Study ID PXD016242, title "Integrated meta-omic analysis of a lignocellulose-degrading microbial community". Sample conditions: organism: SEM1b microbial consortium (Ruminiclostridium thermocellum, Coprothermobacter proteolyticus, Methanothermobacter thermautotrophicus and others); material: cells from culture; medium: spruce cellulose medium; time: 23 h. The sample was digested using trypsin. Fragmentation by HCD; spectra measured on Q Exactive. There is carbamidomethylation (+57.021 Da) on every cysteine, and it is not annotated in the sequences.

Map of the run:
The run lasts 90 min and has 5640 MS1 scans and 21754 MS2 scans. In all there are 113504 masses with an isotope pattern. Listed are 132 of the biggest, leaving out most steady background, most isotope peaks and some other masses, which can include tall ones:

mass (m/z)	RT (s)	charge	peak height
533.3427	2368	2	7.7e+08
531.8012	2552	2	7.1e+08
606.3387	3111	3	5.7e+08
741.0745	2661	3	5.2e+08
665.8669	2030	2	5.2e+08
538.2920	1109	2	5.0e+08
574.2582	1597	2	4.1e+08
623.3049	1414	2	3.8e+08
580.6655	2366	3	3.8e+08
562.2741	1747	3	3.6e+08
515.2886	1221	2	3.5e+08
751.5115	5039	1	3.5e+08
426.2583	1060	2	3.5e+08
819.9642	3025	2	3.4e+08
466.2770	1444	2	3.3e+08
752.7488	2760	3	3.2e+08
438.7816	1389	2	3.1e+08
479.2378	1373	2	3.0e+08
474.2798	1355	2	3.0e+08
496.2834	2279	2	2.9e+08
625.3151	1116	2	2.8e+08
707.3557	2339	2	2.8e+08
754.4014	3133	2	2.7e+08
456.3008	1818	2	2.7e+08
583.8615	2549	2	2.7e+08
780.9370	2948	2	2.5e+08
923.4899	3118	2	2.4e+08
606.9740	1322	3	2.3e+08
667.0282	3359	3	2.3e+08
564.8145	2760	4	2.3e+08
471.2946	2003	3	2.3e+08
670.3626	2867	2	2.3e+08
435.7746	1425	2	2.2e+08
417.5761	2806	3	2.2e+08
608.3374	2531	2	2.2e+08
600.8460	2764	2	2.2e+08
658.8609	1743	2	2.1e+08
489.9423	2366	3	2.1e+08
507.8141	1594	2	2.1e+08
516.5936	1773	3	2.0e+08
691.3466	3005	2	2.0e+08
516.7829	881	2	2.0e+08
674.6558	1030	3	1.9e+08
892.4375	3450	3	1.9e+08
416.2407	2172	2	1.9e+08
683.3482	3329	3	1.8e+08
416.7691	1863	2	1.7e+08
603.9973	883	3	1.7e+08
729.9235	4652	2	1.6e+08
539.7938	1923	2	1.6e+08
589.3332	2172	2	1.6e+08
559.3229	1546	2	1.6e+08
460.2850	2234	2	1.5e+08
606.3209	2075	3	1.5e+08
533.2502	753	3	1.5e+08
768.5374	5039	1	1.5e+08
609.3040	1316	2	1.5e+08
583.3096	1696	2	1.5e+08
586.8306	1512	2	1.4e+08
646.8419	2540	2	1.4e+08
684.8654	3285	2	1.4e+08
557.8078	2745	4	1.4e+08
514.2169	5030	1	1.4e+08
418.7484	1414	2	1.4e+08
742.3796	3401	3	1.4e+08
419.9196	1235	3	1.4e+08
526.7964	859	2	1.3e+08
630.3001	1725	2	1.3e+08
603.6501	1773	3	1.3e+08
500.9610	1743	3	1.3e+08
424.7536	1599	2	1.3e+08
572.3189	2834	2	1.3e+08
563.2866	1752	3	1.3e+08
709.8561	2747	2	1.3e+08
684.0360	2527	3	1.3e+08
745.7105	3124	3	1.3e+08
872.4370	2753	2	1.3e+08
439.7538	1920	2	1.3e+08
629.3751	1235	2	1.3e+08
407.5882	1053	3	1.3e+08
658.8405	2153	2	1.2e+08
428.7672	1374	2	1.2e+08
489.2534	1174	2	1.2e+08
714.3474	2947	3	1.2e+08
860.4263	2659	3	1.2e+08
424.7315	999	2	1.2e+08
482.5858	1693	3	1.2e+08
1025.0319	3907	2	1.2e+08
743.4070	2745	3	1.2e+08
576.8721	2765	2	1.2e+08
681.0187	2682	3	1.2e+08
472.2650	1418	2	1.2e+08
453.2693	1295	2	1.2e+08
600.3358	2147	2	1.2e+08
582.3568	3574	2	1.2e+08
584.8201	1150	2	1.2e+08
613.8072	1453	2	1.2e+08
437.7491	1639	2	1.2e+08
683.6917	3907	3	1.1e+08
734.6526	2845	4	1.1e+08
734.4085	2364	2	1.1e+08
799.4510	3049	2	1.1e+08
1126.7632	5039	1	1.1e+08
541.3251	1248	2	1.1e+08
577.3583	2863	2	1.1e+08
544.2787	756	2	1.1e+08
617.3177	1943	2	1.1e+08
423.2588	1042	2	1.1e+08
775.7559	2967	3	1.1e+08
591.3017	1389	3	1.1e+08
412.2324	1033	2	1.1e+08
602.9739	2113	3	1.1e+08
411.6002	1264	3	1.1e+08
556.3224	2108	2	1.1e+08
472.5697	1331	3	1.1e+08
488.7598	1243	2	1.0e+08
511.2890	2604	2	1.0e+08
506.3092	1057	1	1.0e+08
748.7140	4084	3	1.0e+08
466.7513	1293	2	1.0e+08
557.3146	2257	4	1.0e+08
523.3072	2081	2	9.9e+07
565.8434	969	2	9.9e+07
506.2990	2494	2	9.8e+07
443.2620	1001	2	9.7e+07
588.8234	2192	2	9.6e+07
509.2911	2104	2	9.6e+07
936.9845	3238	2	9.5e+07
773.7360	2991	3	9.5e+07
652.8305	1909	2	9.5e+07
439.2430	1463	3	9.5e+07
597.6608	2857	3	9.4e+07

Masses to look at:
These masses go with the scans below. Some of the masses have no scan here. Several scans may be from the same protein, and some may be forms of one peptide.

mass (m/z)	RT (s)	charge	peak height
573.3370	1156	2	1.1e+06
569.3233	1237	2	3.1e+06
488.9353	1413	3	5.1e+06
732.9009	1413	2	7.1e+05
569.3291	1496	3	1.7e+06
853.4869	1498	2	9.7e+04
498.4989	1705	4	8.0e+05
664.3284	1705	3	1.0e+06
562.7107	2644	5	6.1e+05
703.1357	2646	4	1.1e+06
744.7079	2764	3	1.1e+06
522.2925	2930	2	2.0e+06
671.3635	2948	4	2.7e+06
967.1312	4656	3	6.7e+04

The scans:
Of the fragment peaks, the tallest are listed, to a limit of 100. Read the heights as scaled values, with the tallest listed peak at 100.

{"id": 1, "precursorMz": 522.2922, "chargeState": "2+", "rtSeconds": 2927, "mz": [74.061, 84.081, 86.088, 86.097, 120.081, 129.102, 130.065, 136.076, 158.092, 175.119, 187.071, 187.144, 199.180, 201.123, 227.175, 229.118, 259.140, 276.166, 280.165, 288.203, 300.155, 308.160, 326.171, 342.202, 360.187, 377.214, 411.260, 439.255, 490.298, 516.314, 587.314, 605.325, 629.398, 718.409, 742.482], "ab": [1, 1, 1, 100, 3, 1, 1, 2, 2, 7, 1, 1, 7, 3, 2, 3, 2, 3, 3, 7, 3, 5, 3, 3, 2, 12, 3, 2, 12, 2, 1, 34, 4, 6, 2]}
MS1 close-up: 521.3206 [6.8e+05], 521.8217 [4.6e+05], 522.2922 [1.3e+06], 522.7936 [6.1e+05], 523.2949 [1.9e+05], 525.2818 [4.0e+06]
Ion assignments:
- y(1), 175.119
- y(2), 276.166
- y(3), 377.214
- y(4), 490.298
- y(5), 605.325
- y(6), 718.409
- b(3), 326.171
- b(4), 439.255
- y(1)-NH3, 158.092
- y(2)-NH3, 259.140
- y(3)-NH3, 360.187
- y(5)-H2O, 587.314
- b(3)-H2O, 308.160
- a(4), 411.260
- LI-CO internal, 199.180
- ID-CO internal, 201.123
- LI internal, 227.175
- ID internal, 229.118
- LID internal, 342.202
- imm(T), 74.061
- imm(L/I), 86.097
Sequence: [-17.0265]-QTLIDITTR
Reliability: confident
Alternative assignments: none
Protein: UDP-N-acetylglucosamine 2-epimerase (non-hydrolyzing) (Cthe_2601, A3DIM2, Acetivibrio thermocellus)

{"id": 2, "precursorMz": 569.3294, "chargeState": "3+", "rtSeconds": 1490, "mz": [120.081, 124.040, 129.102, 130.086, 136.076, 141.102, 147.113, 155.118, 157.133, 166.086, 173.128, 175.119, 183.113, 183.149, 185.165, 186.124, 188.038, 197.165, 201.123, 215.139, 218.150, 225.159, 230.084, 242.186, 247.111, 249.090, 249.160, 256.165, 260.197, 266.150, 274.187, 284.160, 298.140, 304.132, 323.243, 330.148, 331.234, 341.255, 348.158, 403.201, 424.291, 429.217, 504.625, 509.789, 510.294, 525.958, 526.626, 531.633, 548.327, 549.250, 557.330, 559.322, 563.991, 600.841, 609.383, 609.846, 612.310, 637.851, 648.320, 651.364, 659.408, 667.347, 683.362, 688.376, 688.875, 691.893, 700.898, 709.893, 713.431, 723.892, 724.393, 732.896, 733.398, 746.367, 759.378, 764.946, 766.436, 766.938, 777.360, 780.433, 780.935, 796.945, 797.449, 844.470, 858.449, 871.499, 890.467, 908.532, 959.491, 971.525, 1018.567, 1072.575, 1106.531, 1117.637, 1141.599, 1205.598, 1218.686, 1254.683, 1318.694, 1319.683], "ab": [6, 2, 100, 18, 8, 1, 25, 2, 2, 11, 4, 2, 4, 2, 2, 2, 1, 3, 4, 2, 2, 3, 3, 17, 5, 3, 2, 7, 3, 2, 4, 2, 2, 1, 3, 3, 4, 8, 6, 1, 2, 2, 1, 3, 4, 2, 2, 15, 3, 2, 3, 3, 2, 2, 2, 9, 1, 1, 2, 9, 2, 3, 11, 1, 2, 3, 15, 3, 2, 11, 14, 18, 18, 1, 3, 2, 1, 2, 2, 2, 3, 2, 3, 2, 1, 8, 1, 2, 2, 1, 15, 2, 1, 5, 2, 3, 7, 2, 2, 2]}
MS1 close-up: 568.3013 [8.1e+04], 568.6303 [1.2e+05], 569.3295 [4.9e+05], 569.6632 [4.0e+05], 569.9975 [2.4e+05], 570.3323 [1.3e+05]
Ion assignments:
- y(1), 147.113
- y(2), 260.197
- y(3), 331.234
- y(5), 557.330
- y(6), 713.431
- y(8), 871.499
- y(9), 1018.567
- y(9)²⁺, 509.789
- y(10), 1117.637
- y(10)²⁺, 559.322
- y(11), 1218.686
- y(11)²⁺, 609.846
- y(12)²⁺, 683.362
- y(13)²⁺, 732.896
- y(14)²⁺, 796.945
- y(14)³⁺, 531.633
- b(2), 242.186
- b(3), 341.255
- b(12)²⁺, 688.376
- b(13)²⁺, 723.892
- b(14)²⁺, 780.433
- y(1)-H2O, 129.102
- y(1)-NH3, 130.086
- y(7)-NH3, 797.449
- y(11)-H2O²⁺, 600.841
- y(12)-CH4SO²⁺, 651.364
- y(13)-CH4SO²⁺, 700.898
- y(14)-CH4SO²⁺, 764.946
- b(2)-NH3, 225.159
- b(3)-H2O, 323.243
- b(4)-CH4SO, 424.291
- PEA internal, 298.140
- VM[+15.9949]T-H2O internal, 330.148
- VM[+15.9949]T internal, 348.158
- imm(F), 120.081
- b(12)²⁺ 13C, 688.875
- b(13)²⁺ 13C, 724.393
- y(13)²⁺ 13C, 733.398
- b(14)²⁺ 13C, 780.935
Sequence: LKVM[+15.9949]TVFGTRPEAIK
Reliability: confident
Alternative assignments: none
Protein: UDP-N-acetylglucosamine 2-epimerase (non-hydrolyzing) (Cthe_2601, A3DIM2, Acetivibrio thermocellus)

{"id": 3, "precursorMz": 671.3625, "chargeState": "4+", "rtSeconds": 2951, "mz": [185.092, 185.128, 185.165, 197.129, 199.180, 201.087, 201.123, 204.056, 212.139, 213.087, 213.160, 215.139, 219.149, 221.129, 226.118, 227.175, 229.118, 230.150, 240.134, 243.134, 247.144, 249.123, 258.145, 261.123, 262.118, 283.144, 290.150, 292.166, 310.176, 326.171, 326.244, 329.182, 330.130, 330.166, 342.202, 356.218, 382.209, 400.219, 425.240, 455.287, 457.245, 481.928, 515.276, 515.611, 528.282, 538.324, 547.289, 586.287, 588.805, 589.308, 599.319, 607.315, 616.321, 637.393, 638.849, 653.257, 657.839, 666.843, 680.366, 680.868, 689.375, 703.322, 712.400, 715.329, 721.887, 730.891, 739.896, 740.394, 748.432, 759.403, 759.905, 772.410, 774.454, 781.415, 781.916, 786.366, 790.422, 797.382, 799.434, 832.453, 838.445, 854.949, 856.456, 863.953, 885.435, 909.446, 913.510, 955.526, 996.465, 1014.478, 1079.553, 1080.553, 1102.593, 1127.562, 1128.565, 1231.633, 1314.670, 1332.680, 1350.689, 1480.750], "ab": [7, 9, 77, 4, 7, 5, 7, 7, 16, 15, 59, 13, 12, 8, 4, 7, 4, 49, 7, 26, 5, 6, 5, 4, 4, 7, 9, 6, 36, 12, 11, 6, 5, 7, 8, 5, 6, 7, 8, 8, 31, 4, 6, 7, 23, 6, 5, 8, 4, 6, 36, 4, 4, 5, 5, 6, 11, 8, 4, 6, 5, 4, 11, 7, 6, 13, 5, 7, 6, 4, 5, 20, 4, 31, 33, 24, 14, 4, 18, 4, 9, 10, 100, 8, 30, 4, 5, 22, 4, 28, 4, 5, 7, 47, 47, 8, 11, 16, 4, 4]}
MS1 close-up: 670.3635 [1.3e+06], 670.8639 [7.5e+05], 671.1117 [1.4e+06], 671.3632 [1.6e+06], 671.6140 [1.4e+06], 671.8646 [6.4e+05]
Ion assignments:
- y(2), 310.176
- y(3), 457.245
- y(4), 528.282
- y(5), 599.319
- y(6), 712.400
- y(7), 799.434
- y(7)²⁺, 400.219
- y(8), 856.456
- y(9), 955.526
- y(10), 1102.593
- b(2), 230.150
- b(12)²⁺, 638.849
- b(13)²⁺, 689.375
- b(14)²⁺, 739.896
- b(15)²⁺, 790.422
- b(16)²⁺, 863.953
- y(2)-H2O, 292.166
- y(8)-H2O, 838.445
- b(2)-H2O, 212.139
- b(13)-H2O²⁺, 680.366
- b(14)-H2O²⁺, 730.891
- b(16)-H2O²⁺, 854.949
- GSL-H2O internal, 240.134
- GSL internal, 258.145
- AAF internal, 290.150
- PDI internal, 326.171
- IVL internal, 326.244
- GSLA internal, 329.182
- PDIV internal, 425.240
- PDIVL internal, 538.324
- PDIVLV internal, 637.393
- b(13)-H2O²⁺ 13C, 680.868
- b(14)²⁺ 13C, 740.394
Sequence: TKPDIVLVHGDTTTTFVGSLAAFYK with an M+1 precursor
Reliability: confident
Alternative assignments: none
Protein: UDP-N-acetylglucosamine 2-epimerase (non-hydrolyzing) (Cthe_2601, A3DIM2, Acetivibrio thermocellus)

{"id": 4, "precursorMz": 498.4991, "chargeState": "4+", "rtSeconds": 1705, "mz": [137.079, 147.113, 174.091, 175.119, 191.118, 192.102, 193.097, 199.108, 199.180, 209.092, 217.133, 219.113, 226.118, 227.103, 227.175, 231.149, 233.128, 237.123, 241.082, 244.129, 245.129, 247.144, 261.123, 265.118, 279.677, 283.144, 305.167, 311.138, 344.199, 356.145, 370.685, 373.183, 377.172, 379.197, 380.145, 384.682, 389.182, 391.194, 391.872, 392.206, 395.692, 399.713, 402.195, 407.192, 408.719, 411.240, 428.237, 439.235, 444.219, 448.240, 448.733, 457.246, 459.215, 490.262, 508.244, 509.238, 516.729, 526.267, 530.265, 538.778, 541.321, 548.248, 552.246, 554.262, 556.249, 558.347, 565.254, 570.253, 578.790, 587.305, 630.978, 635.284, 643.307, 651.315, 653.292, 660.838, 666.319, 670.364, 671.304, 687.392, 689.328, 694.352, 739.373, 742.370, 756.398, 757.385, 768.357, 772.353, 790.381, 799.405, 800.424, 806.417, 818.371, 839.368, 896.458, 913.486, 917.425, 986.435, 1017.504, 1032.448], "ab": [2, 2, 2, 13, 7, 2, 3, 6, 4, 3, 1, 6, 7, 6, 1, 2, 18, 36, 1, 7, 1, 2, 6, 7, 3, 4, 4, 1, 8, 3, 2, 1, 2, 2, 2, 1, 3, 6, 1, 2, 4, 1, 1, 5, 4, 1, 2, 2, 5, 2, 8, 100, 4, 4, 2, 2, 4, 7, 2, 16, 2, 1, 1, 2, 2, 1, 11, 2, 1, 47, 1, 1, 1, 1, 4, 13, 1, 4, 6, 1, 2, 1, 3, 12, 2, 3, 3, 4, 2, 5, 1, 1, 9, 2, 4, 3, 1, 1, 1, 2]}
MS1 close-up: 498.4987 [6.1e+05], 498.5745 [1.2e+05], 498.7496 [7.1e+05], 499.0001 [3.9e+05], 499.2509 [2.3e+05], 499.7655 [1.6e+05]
Ion assignments:
- y(1), 175.119
- y(4), 558.347
- y(4)²⁺, 279.677
- y(5), 687.392
- y(5)²⁺, 344.199
- y(6)²⁺, 408.719
- y(7), 913.486
- y(7)²⁺, 457.246
- y(7)³⁺, 305.167
- y(8)²⁺, 538.778
- y(9)²⁺, 587.305
- y(9)³⁺, 391.872
- y(10)²⁺, 660.838
- y(11)²⁺, 742.370
- y(12)²⁺, 806.417
- b(2), 265.118
- b(3), 380.145
- b(4), 508.244
- b(5), 671.304
- b(6), 818.371
- y(3)-NH3, 428.237
- y(4)-NH3, 541.321
- y(5)-NH3, 670.364
- y(6)-NH3, 799.405
- y(6)-H2O²⁺, 399.713
- y(7)-NH3, 896.458
- y(7)-H2O²⁺, 448.240
- y(7)-NH3²⁺, 448.733
- y(8)-NH3²⁺, 530.265
- y(9)-NH3²⁺, 578.790
- b(5)-H2O, 653.292
- a(2), 237.123
- a(5), 643.307
- a(6), 790.381
- PE-CO internal, 199.108
- PE-H2O internal, 209.092
- FP-CO internal, 217.133
- PE internal, 227.103
- PY-CO internal, 233.128
- DK internal, 244.129
- FP internal, 245.129
- PY internal, 261.123
- YF-CO internal, 283.144
- YF internal, 311.138
- PEE internal, 356.145
- YDK internal, 407.192
- KYF internal, 439.235
- DKYF internal, 554.262
- YDKY internal, 570.253
- PEEINR internal, 739.373
- y(9)³⁺ 13C, 392.206
Sequence: TYDKYFPYPEEINRR
Reliability: confident
Alternative assignments: none
Protein: UDP-N-acetylglucosamine 2-epimerase (non-hydrolyzing) (Cthe_2601, A3DIM2, Acetivibrio thermocellus)

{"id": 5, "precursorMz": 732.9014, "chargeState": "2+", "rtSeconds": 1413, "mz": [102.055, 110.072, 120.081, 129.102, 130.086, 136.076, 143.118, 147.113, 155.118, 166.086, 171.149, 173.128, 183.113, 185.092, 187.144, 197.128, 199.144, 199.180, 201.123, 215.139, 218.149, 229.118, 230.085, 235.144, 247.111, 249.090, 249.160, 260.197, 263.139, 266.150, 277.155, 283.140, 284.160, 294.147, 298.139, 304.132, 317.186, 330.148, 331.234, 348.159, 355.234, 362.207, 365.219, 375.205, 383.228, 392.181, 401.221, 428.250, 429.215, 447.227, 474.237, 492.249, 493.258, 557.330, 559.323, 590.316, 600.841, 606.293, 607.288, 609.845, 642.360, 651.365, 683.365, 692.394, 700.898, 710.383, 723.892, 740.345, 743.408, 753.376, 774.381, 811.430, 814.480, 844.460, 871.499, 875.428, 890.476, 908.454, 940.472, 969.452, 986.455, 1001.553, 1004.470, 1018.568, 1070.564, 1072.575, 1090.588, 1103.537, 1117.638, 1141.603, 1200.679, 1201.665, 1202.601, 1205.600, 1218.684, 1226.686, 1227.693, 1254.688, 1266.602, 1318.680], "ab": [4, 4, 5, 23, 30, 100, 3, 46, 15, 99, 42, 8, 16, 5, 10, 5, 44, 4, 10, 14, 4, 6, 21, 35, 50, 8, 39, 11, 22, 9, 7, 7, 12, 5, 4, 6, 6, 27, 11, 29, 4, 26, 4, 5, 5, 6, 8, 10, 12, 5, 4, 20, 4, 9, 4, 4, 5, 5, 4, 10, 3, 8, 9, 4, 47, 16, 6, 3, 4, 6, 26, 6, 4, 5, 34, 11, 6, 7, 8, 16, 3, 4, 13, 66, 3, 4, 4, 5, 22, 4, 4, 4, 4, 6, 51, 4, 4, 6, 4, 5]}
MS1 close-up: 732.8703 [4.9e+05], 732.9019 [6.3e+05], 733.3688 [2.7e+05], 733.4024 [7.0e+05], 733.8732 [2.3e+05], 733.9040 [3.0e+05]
Relative to scan 2, the neutral mass is about 241.18 Da lighter. Recurring here: that scan's y(5), y(8), y(9), y(10), y(10)²⁺, y(11), y(11)²⁺ and y(12)²⁺.
Ion assignments:
- y(1), 147.113
- y(2), 260.197
- y(3), 331.234
- y(5), 557.330
- y(7), 814.480
- y(8), 871.499
- y(9), 1018.568
- y(10), 1117.638
- y(10)²⁺, 559.323
- y(11), 1218.684
- y(11)²⁺, 609.845
- y(12)²⁺, 683.365
- b(2), 247.111
- b(3), 348.159
- b(4), 447.227
- b(11), 1205.600
- b(12), 1318.680
- y(1)-H2O, 129.102
- y(1)-NH3, 130.086
- y(11)-H2O, 1200.679
- y(11)-NH3, 1201.665
- y(11)-H2O²⁺, 600.841
- y(12)-CH4SO²⁺, 651.365
- b(2)-CH4SO, 183.113
- b(3)-CH4SO, 284.160
- b(3)-H2O, 330.148
- b(4)-CH4SO, 383.228
- b(4)-H2O, 429.215
- b(10)-CH4SO, 1070.564
- b(11)-CH4SO, 1141.603
- b(12)-CH4SO, 1254.688
- parent-CH4SO²⁺, 700.898
- parent-H2O²⁺, 723.892
- PEA internal, 298.139
- imm(E), 102.055
- imm(F), 120.081
Sequence: VM[+15.9949]TVFGTRPEAIK
Reliability: confident
Alternative assignments: none
Protein: UDP-N-acetylglucosamine 2-epimerase (non-hydrolyzing) (Cthe_2601, A3DIM2, Acetivibrio thermocellus)

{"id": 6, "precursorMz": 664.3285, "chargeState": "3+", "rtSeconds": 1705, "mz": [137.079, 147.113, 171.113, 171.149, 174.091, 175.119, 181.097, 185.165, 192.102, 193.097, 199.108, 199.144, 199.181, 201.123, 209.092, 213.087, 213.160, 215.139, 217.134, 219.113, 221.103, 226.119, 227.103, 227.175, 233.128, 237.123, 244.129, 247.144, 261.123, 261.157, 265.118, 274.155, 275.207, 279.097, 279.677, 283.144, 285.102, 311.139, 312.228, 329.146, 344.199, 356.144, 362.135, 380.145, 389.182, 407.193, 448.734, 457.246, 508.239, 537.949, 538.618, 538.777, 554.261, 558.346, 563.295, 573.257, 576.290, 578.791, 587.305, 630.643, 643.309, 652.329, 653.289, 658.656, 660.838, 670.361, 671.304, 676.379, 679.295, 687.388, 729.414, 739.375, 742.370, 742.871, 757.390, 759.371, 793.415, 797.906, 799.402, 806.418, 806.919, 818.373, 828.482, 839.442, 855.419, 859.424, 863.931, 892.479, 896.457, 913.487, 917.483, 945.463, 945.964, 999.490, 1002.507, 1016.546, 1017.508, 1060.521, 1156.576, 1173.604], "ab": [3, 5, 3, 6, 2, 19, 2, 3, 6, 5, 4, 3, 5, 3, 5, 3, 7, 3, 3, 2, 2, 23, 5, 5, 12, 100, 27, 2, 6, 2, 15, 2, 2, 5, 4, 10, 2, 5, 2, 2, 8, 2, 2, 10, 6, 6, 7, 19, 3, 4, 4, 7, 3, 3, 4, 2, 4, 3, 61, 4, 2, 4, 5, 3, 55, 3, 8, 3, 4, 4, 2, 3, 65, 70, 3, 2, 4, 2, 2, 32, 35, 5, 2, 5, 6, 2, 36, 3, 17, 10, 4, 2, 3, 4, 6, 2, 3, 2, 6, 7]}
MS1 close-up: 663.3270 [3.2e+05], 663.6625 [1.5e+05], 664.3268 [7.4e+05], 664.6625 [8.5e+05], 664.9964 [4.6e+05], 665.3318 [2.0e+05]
The same neutral mass as scan 4, in a different charge state and at about the same time. The peaks in common include scan 4's y(5)²⁺, y(7), y(7)²⁺, y(8)²⁺, y(9)²⁺, y(10)²⁺, y(11)²⁺ and y(12)²⁺.
Ion assignments:
- y(1), 175.119
- y(4), 558.346
- y(4)²⁺, 279.677
- y(5), 687.388
- y(5)²⁺, 344.199
- y(7), 913.487
- y(7)²⁺, 457.246
- y(8)²⁺, 538.777
- y(9), 1173.604
- y(9)²⁺, 587.305
- y(10)²⁺, 660.838
- y(11)²⁺, 742.370
- y(12)²⁺, 806.418
- y(12)³⁺, 537.949
- y(13)²⁺, 863.931
- y(13)³⁺, 576.290
- y(14)²⁺, 945.463
- y(14)³⁺, 630.643
- b(2), 265.118
- b(3), 380.145
- b(4), 508.239
- b(5), 671.304
- b(6), 818.373
- y(5)-NH3, 670.361
- y(6)-NH3, 799.402
- y(7)-NH3, 896.457
- y(7)-NH3²⁺, 448.734
- y(9)-NH3, 1156.576
- y(9)-NH3²⁺, 578.791
- y(10)-NH3²⁺, 652.329
- y(12)-NH3²⁺, 797.906
- y(13)-NH3²⁺, 855.419
- b(3)-H2O, 362.135
- b(5)-H2O, 653.289
- a(2), 237.123
- a(5), 643.309
- parent-NH3³⁺, 658.656
- PE-CO internal, 199.108
- PE-H2O internal, 209.092
- PE internal, 227.103
- PY-CO internal, 233.128
- DK internal, 244.129
- PY internal, 261.123
- YD internal, 279.097
- YF-CO internal, 283.144
- YF internal, 311.139
- PEE internal, 356.144
- YDK internal, 407.193
- DKYF internal, 554.261
- PEEINR internal, 739.375
- y(11)²⁺ 13C, 742.871
- y(12)²⁺ 13C, 806.919
- y(14)²⁺ 13C, 945.964
Sequence: TYDKYFPYPEEINRR
Reliability: confident
Alternative assignments: none
Protein: UDP-N-acetylglucosamine 2-epimerase (non-hydrolyzing) (Cthe_2601, A3DIM2, Acetivibrio thermocellus)

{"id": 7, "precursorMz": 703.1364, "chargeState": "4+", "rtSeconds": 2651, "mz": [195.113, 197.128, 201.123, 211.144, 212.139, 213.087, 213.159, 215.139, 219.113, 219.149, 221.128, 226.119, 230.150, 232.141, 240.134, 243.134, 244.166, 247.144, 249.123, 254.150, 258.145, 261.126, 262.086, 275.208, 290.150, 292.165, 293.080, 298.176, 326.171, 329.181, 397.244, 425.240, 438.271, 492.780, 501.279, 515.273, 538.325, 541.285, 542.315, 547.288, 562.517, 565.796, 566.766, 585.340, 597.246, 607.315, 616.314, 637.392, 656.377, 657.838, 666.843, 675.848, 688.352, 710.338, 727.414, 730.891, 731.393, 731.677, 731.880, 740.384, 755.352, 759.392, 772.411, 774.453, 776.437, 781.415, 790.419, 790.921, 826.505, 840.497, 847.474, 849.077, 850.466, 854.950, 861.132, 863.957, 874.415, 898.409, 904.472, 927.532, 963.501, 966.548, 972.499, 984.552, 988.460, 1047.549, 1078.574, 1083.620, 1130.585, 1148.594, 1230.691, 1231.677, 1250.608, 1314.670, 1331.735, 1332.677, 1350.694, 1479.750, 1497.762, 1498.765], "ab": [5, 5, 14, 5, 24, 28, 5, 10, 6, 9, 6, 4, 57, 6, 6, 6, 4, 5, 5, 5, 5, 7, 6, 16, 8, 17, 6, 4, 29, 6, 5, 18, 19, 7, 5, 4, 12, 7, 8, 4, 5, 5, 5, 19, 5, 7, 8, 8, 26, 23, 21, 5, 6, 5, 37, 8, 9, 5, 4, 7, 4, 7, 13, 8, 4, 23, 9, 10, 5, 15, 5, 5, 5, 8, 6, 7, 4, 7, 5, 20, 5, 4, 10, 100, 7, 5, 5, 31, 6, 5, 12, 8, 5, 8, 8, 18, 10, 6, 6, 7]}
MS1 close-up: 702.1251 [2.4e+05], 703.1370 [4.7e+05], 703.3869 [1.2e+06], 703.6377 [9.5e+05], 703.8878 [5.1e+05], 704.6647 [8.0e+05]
Ion assignments:
- y(2), 275.208
- y(3), 438.271
- y(4), 585.340
- y(5), 656.377
- y(6), 727.414
- y(7), 840.497
- y(8), 927.532
- y(9), 984.552
- y(9)²⁺, 492.780
- y(10), 1083.620
- y(10)²⁺, 542.315
- y(11), 1230.691
- y(12), 1331.735
- y(18)²⁺, 972.499
- y(20)²⁺, 1078.574
- b(2), 230.150
- b(15)²⁺, 790.419
- b(16)²⁺, 863.957
- y(9)-H2O, 966.548
- b(2)-H2O, 212.139
- b(14)-H2O²⁺, 730.891
- b(15)-H2O²⁺, 781.415
- b(16)-H2O²⁺, 854.950
- SL internal, 201.123
- PD internal, 213.087
- IV internal, 213.159
- AF internal, 219.113
- FV-CO internal, 219.149
- TF-CO internal, 221.128
- GSL-H2O internal, 240.134
- FV internal, 247.144
- TF internal, 249.123
- GSL internal, 258.145
- AAF internal, 290.150
- YK internal, 292.165
- PDI internal, 326.171
- GSLA internal, 329.181
- PDIV internal, 425.240
- PDIVL internal, 538.325
- PDIVLV internal, 637.392
- b(14)-H2O²⁺ 13C, 731.393
- b(15)²⁺ 13C, 790.921
Sequence: TKPDIVLVHGDTTTTFVGSLAAFYKK
Reliability: confident
Alternative assignments: none
Protein: UDP-N-acetylglucosamine 2-epimerase (non-hydrolyzing) (Cthe_2601, A3DIM2, Acetivibrio thermocellus)

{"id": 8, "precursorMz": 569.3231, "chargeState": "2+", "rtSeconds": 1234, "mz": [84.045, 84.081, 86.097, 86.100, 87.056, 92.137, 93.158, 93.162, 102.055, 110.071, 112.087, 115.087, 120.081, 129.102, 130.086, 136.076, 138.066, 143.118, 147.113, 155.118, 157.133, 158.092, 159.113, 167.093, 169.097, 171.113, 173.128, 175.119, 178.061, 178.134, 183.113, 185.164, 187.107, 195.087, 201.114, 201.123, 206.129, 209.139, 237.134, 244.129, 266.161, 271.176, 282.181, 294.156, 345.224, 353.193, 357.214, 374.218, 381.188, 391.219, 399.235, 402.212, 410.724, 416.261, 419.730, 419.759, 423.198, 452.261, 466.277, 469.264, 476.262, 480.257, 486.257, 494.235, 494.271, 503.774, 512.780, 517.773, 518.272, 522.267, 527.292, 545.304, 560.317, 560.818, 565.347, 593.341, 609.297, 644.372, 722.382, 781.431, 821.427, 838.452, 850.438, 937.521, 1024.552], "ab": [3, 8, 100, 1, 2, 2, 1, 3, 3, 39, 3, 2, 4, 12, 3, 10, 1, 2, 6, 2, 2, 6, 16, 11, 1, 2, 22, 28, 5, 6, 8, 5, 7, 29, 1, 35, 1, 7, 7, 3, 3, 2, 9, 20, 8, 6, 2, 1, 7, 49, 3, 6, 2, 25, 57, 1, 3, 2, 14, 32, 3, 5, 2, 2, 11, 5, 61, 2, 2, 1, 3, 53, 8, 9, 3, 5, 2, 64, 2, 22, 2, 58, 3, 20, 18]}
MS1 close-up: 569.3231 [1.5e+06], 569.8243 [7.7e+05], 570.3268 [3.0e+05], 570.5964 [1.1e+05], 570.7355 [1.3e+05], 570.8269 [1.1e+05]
Ion assignments:
- y(1), 175.119
- y(3), 345.224
- y(4), 416.261
- y(5), 545.304
- y(6), 644.372
- y(7), 781.431
- y(7)²⁺, 391.219
- y(8), 838.452
- y(8)²⁺, 419.730
- y(9), 937.521
- y(9)²⁺, 469.264
- y(10), 1024.552
- y(10)²⁺, 512.780
- b(2), 201.123
- b(4), 357.214
- b(5), 494.271
- b(6), 593.341
- b(7), 722.382
- b(9), 850.438
- y(1)-NH3, 158.092
- y(2)-NH3, 271.176
- y(4)-NH3, 399.235
- y(5)-H2O, 527.292
- y(8)-NH3, 821.427
- y(8)-H2O²⁺, 410.724
- y(10)-H2O²⁺, 503.774
- b(2)-H2O, 183.113
- b(3)-H2O, 282.181
- b(5)-H2O, 476.262
- a(2), 173.128
- a(5), 466.277
- a(6), 565.347
- parent-H2O²⁺, 560.317
- GL-CO internal, 143.118
- SV-CO internal, 159.113
- GH-CO internal, 167.093
- SV-H2O internal, 169.097
- GL internal, 171.113
- SV internal, 187.107
- GH internal, 195.087
- HV-CO internal, 209.139
- HV internal, 237.134
- SVG internal, 244.129
- VGH internal, 294.156
- SVGH internal, 381.188
- GHVE internal, 423.198
- imm(E-H2O), 84.045
- imm(L/I), 86.097
- imm(E), 102.055
- imm(H), 110.071
- imm(R-NH3), 112.087
- parent-H2O²⁺ 13C, 560.818
Sequence: ISVGHVEAGLR
Reliability: confident
Alternative assignments: none
Protein: UDP-N-acetylglucosamine 2-epimerase (non-hydrolyzing) (Cthe_2601, A3DIM2, Acetivibrio thermocellus)

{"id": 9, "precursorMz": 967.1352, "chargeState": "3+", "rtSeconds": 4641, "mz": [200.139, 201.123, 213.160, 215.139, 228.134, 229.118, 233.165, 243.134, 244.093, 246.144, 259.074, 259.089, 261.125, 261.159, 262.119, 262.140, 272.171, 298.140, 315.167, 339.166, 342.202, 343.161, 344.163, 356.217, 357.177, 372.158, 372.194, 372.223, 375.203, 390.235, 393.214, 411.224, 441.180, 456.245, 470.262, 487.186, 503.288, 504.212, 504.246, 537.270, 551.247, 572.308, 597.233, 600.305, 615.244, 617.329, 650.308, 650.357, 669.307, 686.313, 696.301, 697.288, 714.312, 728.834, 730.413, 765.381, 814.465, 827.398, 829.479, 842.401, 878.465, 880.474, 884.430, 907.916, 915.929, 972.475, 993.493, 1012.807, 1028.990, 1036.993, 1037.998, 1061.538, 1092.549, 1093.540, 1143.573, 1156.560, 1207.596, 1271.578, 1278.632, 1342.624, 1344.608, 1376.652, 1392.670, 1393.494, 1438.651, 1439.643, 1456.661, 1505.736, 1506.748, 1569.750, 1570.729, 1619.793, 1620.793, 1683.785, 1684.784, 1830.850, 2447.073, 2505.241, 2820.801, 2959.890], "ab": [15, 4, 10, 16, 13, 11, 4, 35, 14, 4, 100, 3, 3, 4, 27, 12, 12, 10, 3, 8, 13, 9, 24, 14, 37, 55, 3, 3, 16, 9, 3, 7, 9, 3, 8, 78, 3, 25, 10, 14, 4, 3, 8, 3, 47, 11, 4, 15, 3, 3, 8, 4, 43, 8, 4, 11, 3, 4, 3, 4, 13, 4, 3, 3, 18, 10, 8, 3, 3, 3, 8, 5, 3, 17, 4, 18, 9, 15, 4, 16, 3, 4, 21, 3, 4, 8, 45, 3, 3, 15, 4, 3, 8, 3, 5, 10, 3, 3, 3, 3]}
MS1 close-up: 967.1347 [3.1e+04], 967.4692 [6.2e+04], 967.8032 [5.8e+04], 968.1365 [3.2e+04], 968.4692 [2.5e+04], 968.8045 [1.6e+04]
Ion assignments:
- y(2), 262.140
- y(3), 390.235
- y(4), 537.270
- y(5), 650.357
- y(6), 765.381
- y(7), 878.465
- y(8), 993.493
- y(9), 1156.560
- y(10), 1271.578
- y(11), 1342.624
- y(12), 1456.661
- y(12)²⁺, 728.834
- y(13), 1569.750
- y(14), 1683.785
- y(14)²⁺, 842.401
- y(15), 1830.850
- y(15)²⁺, 915.929
- y(16)²⁺, 972.475
- y(17)²⁺, 1036.993
- y(18)²⁺, 1093.540
- b(2), 259.074
- b(3), 372.158
- b(4), 487.186
- b(5), 615.244
- b(6), 714.312
- b(7), 827.398
- y(3)-H2O, 372.223
- y(7)-CH4SO, 814.465
- y(12)-CH4SO, 1392.670
- y(12)-H2O, 1438.651
- y(12)-NH3, 1439.643
- y(14)-CH4SO, 1619.793
- y(18)-CH4SO²⁺, 1061.538
- b(5)-CH4SO, 551.247
- b(5)-H2O, 597.233
- b(6)-H2O, 696.301
- b(6)-NH3, 697.288
- a(3), 344.163
- a(6), 686.313
- QV-CO internal, 200.139
- LD-CO internal, 201.123
- VL internal, 213.160
- LE-CO internal, 215.139
- QV internal, 228.134
- LD internal, 229.118
- IF-CO internal, 233.165
- LE internal, 243.134
- DQ internal, 244.093
- M[+15.9949]L internal, 261.125
- IF internal, 261.159
- FN internal, 262.119
- VLE internal, 342.202
- DQV internal, 343.161
- LEI internal, 356.217
- LDQ internal, 357.177
- IFN internal, 375.203
- LDQV internal, 456.245
- QVLE internal, 470.262
- LEIF internal, 503.288
- M[+15.9949]LDQ internal, 504.212
- EIFN internal, 504.246
- y(14) 13C, 1684.784
Sequence: [-17.0265]-QM[+15.9949]LDQVLEIFNINADYDLDIM[+15.9949]KDK
Reliability: confident
Alternative assignments: none
Protein: UDP-N-acetylglucosamine 2-epimerase (non-hydrolyzing) (Cthe_2601, A3DIM2, Acetivibrio thermocellus)

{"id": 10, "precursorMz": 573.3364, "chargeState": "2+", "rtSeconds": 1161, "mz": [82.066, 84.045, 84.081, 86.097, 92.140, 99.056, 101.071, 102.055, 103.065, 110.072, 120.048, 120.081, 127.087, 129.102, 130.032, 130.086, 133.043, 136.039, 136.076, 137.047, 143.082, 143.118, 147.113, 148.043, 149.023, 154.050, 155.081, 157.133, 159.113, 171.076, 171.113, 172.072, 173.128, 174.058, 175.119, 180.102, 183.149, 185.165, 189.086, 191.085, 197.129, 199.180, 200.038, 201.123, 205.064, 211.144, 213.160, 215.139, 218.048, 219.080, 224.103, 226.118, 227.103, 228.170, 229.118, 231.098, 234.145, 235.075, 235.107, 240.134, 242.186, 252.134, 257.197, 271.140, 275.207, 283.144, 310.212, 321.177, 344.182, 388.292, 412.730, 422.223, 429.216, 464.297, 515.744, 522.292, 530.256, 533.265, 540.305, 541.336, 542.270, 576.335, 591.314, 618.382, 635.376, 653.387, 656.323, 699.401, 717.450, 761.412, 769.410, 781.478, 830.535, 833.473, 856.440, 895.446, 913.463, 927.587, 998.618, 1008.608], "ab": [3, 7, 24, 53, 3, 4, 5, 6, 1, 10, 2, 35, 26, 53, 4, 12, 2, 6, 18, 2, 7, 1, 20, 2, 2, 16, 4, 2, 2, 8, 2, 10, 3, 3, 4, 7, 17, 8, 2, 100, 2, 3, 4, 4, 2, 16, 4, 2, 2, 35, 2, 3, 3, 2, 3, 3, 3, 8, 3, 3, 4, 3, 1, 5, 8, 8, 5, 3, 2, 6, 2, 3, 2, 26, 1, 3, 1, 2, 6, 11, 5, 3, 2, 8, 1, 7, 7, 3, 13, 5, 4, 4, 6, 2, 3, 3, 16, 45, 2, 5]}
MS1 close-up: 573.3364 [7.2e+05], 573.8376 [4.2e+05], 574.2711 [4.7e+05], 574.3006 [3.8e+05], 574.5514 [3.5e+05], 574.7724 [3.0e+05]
Ion assignments:
- y(1), 147.113
- y(2), 275.207
- y(3), 388.292
- y(5), 618.382
- y(6), 717.450
- y(7), 830.535
- y(8), 927.587
- y(8)²⁺, 464.297
- y(9), 998.618
- b(2), 219.080
- b(4), 429.216
- y(1)-H2O, 129.102
- y(1)-NH3, 130.086
- y(2)-H2O, 257.197
- b(2)-CH4SO, 155.081
- b(3)-CH4SO, 252.134
- a(1), 120.048
- a(2), 191.085
- parent-CH4SO²⁺, 541.336
- PLV internal, 310.212
- TEL internal, 344.182
- PLVTE internal, 540.305
- PLVTEL internal, 653.387
- imm(E-H2O), 84.045
- imm(K-NH3), 84.081
- imm(L/I), 86.097
- imm(E), 102.055
Sequence: M[+15.9949]APLVTELKK
Reliability: confident
Alternative assignments: none
Protein: UDP-N-acetylglucosamine 2-epimerase (non-hydrolyzing) (Cthe_2601, A3DIM2, Acetivibrio thermocellus)

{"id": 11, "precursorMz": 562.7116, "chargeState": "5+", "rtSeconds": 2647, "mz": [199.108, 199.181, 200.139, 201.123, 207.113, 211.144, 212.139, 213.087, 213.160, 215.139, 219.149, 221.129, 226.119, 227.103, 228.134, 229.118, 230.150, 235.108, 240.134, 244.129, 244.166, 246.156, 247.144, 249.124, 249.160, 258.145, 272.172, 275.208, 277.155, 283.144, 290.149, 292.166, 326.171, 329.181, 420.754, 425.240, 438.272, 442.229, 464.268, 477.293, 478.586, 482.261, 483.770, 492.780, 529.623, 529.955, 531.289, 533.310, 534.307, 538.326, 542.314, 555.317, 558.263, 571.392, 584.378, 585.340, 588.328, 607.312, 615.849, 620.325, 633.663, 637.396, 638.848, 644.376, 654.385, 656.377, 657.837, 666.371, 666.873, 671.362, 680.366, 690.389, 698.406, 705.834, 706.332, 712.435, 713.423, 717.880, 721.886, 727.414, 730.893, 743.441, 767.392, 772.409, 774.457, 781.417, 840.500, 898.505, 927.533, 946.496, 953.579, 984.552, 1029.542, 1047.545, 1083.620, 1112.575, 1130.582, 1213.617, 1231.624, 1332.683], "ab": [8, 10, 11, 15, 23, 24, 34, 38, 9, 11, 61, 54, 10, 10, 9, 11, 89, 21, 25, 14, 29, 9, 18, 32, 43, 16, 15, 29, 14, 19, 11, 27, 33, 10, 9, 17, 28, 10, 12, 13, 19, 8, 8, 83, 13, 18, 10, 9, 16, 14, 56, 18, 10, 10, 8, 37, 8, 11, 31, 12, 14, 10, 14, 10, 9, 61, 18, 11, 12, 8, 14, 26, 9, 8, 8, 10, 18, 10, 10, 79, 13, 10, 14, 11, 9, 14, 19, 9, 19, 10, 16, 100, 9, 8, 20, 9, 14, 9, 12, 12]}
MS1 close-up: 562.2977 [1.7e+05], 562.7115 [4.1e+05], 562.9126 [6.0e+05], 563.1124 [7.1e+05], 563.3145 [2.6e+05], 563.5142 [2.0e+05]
The same neutral mass as scan 7, in a different charge state and at about the same time. The peaks in common include that scan's y(5), y(6), y(7), y(8), y(9), y(9)²⁺, y(10) and y(10)²⁺.
Ion assignments:
- y(2), 275.208
- y(3), 438.272
- y(4), 585.340
- y(5), 656.377
- y(6), 727.414
- y(7), 840.500
- y(7)²⁺, 420.754
- y(8), 927.533
- y(8)²⁺, 464.268
- y(9), 984.552
- y(9)²⁺, 492.780
- y(10), 1083.620
- y(10)²⁺, 542.314
- y(11)²⁺, 615.849
- y(12)²⁺, 666.371
- b(2), 230.150
- b(4), 442.229
- b(5), 555.317
- b(6), 654.385
- b(11)²⁺, 588.328
- b(12)²⁺, 638.848
- y(9)-H2O²⁺, 483.770
- y(10)-H2O²⁺, 533.310
- b(2)-H2O, 212.139
- b(13)-H2O²⁺, 680.366
- b(14)-H2O²⁺, 730.893
- b(15)-H2O²⁺, 781.417
- SL internal, 201.123
- PD internal, 213.087
- IV internal, 213.160
- FV-CO internal, 219.149
- TF-CO internal, 221.129
- VGS-H2O internal, 226.119
- DI internal, 229.118
- GSL-H2O internal, 240.134
- VGS internal, 244.129
- FV internal, 247.144
- TF internal, 249.124
- GSL internal, 258.145
- AAF internal, 290.149
- YK internal, 292.166
- PDI internal, 326.171
- GSLA internal, 329.181
- PDIV internal, 425.240
- PDIVL internal, 538.326
- PDIVLV internal, 637.396
- y(12)²⁺ 13C, 666.873
Sequence: TKPDIVLVHGDTTTTFVGSLAAFYKK
Reliability: confident
Alternative assignments: none
Protein: UDP-N-acetylglucosamine 2-epimerase (non-hydrolyzing) (Cthe_2601, A3DIM2, Acetivibrio thermocellus)

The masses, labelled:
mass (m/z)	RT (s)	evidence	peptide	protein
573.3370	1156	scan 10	M[+15.9949]APLVTELKK	UDP-N-acetylglucosamine 2-epimerase (non-hydrolyzing) (A3DIM2)
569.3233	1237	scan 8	ISVGHVEAGLR	UDP-N-acetylglucosamine 2-epimerase (non-hydrolyzing) (A3DIM2)
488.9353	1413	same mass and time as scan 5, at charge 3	VM[+15.9949]TVFGTRPEAIK	UDP-N-acetylglucosamine 2-epimerase (non-hydrolyzing) (A3DIM2)
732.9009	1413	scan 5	VM[+15.9949]TVFGTRPEAIK	UDP-N-acetylglucosamine 2-epimerase (non-hydrolyzing) (A3DIM2)
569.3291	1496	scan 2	LKVM[+15.9949]TVFGTRPEAIK	UDP-N-acetylglucosamine 2-epimerase (non-hydrolyzing) (A3DIM2)
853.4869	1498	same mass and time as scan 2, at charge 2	LKVM[+15.9949]TVFGTRPEAIK	UDP-N-acetylglucosamine 2-epimerase (non-hydrolyzing) (A3DIM2)
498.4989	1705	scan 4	TYDKYFPYPEEINRR	UDP-N-acetylglucosamine 2-epimerase (non-hydrolyzing) (A3DIM2)
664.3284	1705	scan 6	TYDKYFPYPEEINRR	UDP-N-acetylglucosamine 2-epimerase (non-hydrolyzing) (A3DIM2)
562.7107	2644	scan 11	TKPDIVLVHGDTTTTFVGSLAAFYKK	UDP-N-acetylglucosamine 2-epimerase (non-hydrolyzing) (A3DIM2)
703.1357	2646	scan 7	TKPDIVLVHGDTTTTFVGSLAAFYKK	UDP-N-acetylglucosamine 2-epimerase (non-hydrolyzing) (A3DIM2)
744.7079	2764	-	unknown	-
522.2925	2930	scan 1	[-17.0265]-QTLIDITTR	UDP-N-acetylglucosamine 2-epimerase (non-hydrolyzing) (A3DIM2)
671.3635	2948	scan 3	TKPDIVLVHGDTTTTFVGSLAAFYK with an M+1 precursor	UDP-N-acetylglucosamine 2-epimerase (non-hydrolyzing) (A3DIM2)
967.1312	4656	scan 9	[-17.0265]-QM[+15.9949]LDQVLEIFNINADYDLDIM[+15.9949]KDK	UDP-N-acetylglucosamine 2-epimerase (non-hydrolyzing) (A3DIM2)

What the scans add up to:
- Scans 1, 2, 3, 4, 5, 6, 7, 8, 9, 10 and 11: 9 peptides of UDP-N-acetylglucosamine 2-epimerase (non-hydrolyzing) (Cthe_2601, A3DIM2, Acetivibrio thermocellus). These scans cover residues 4-28, 44-76 and 88-139 of its 384 residues.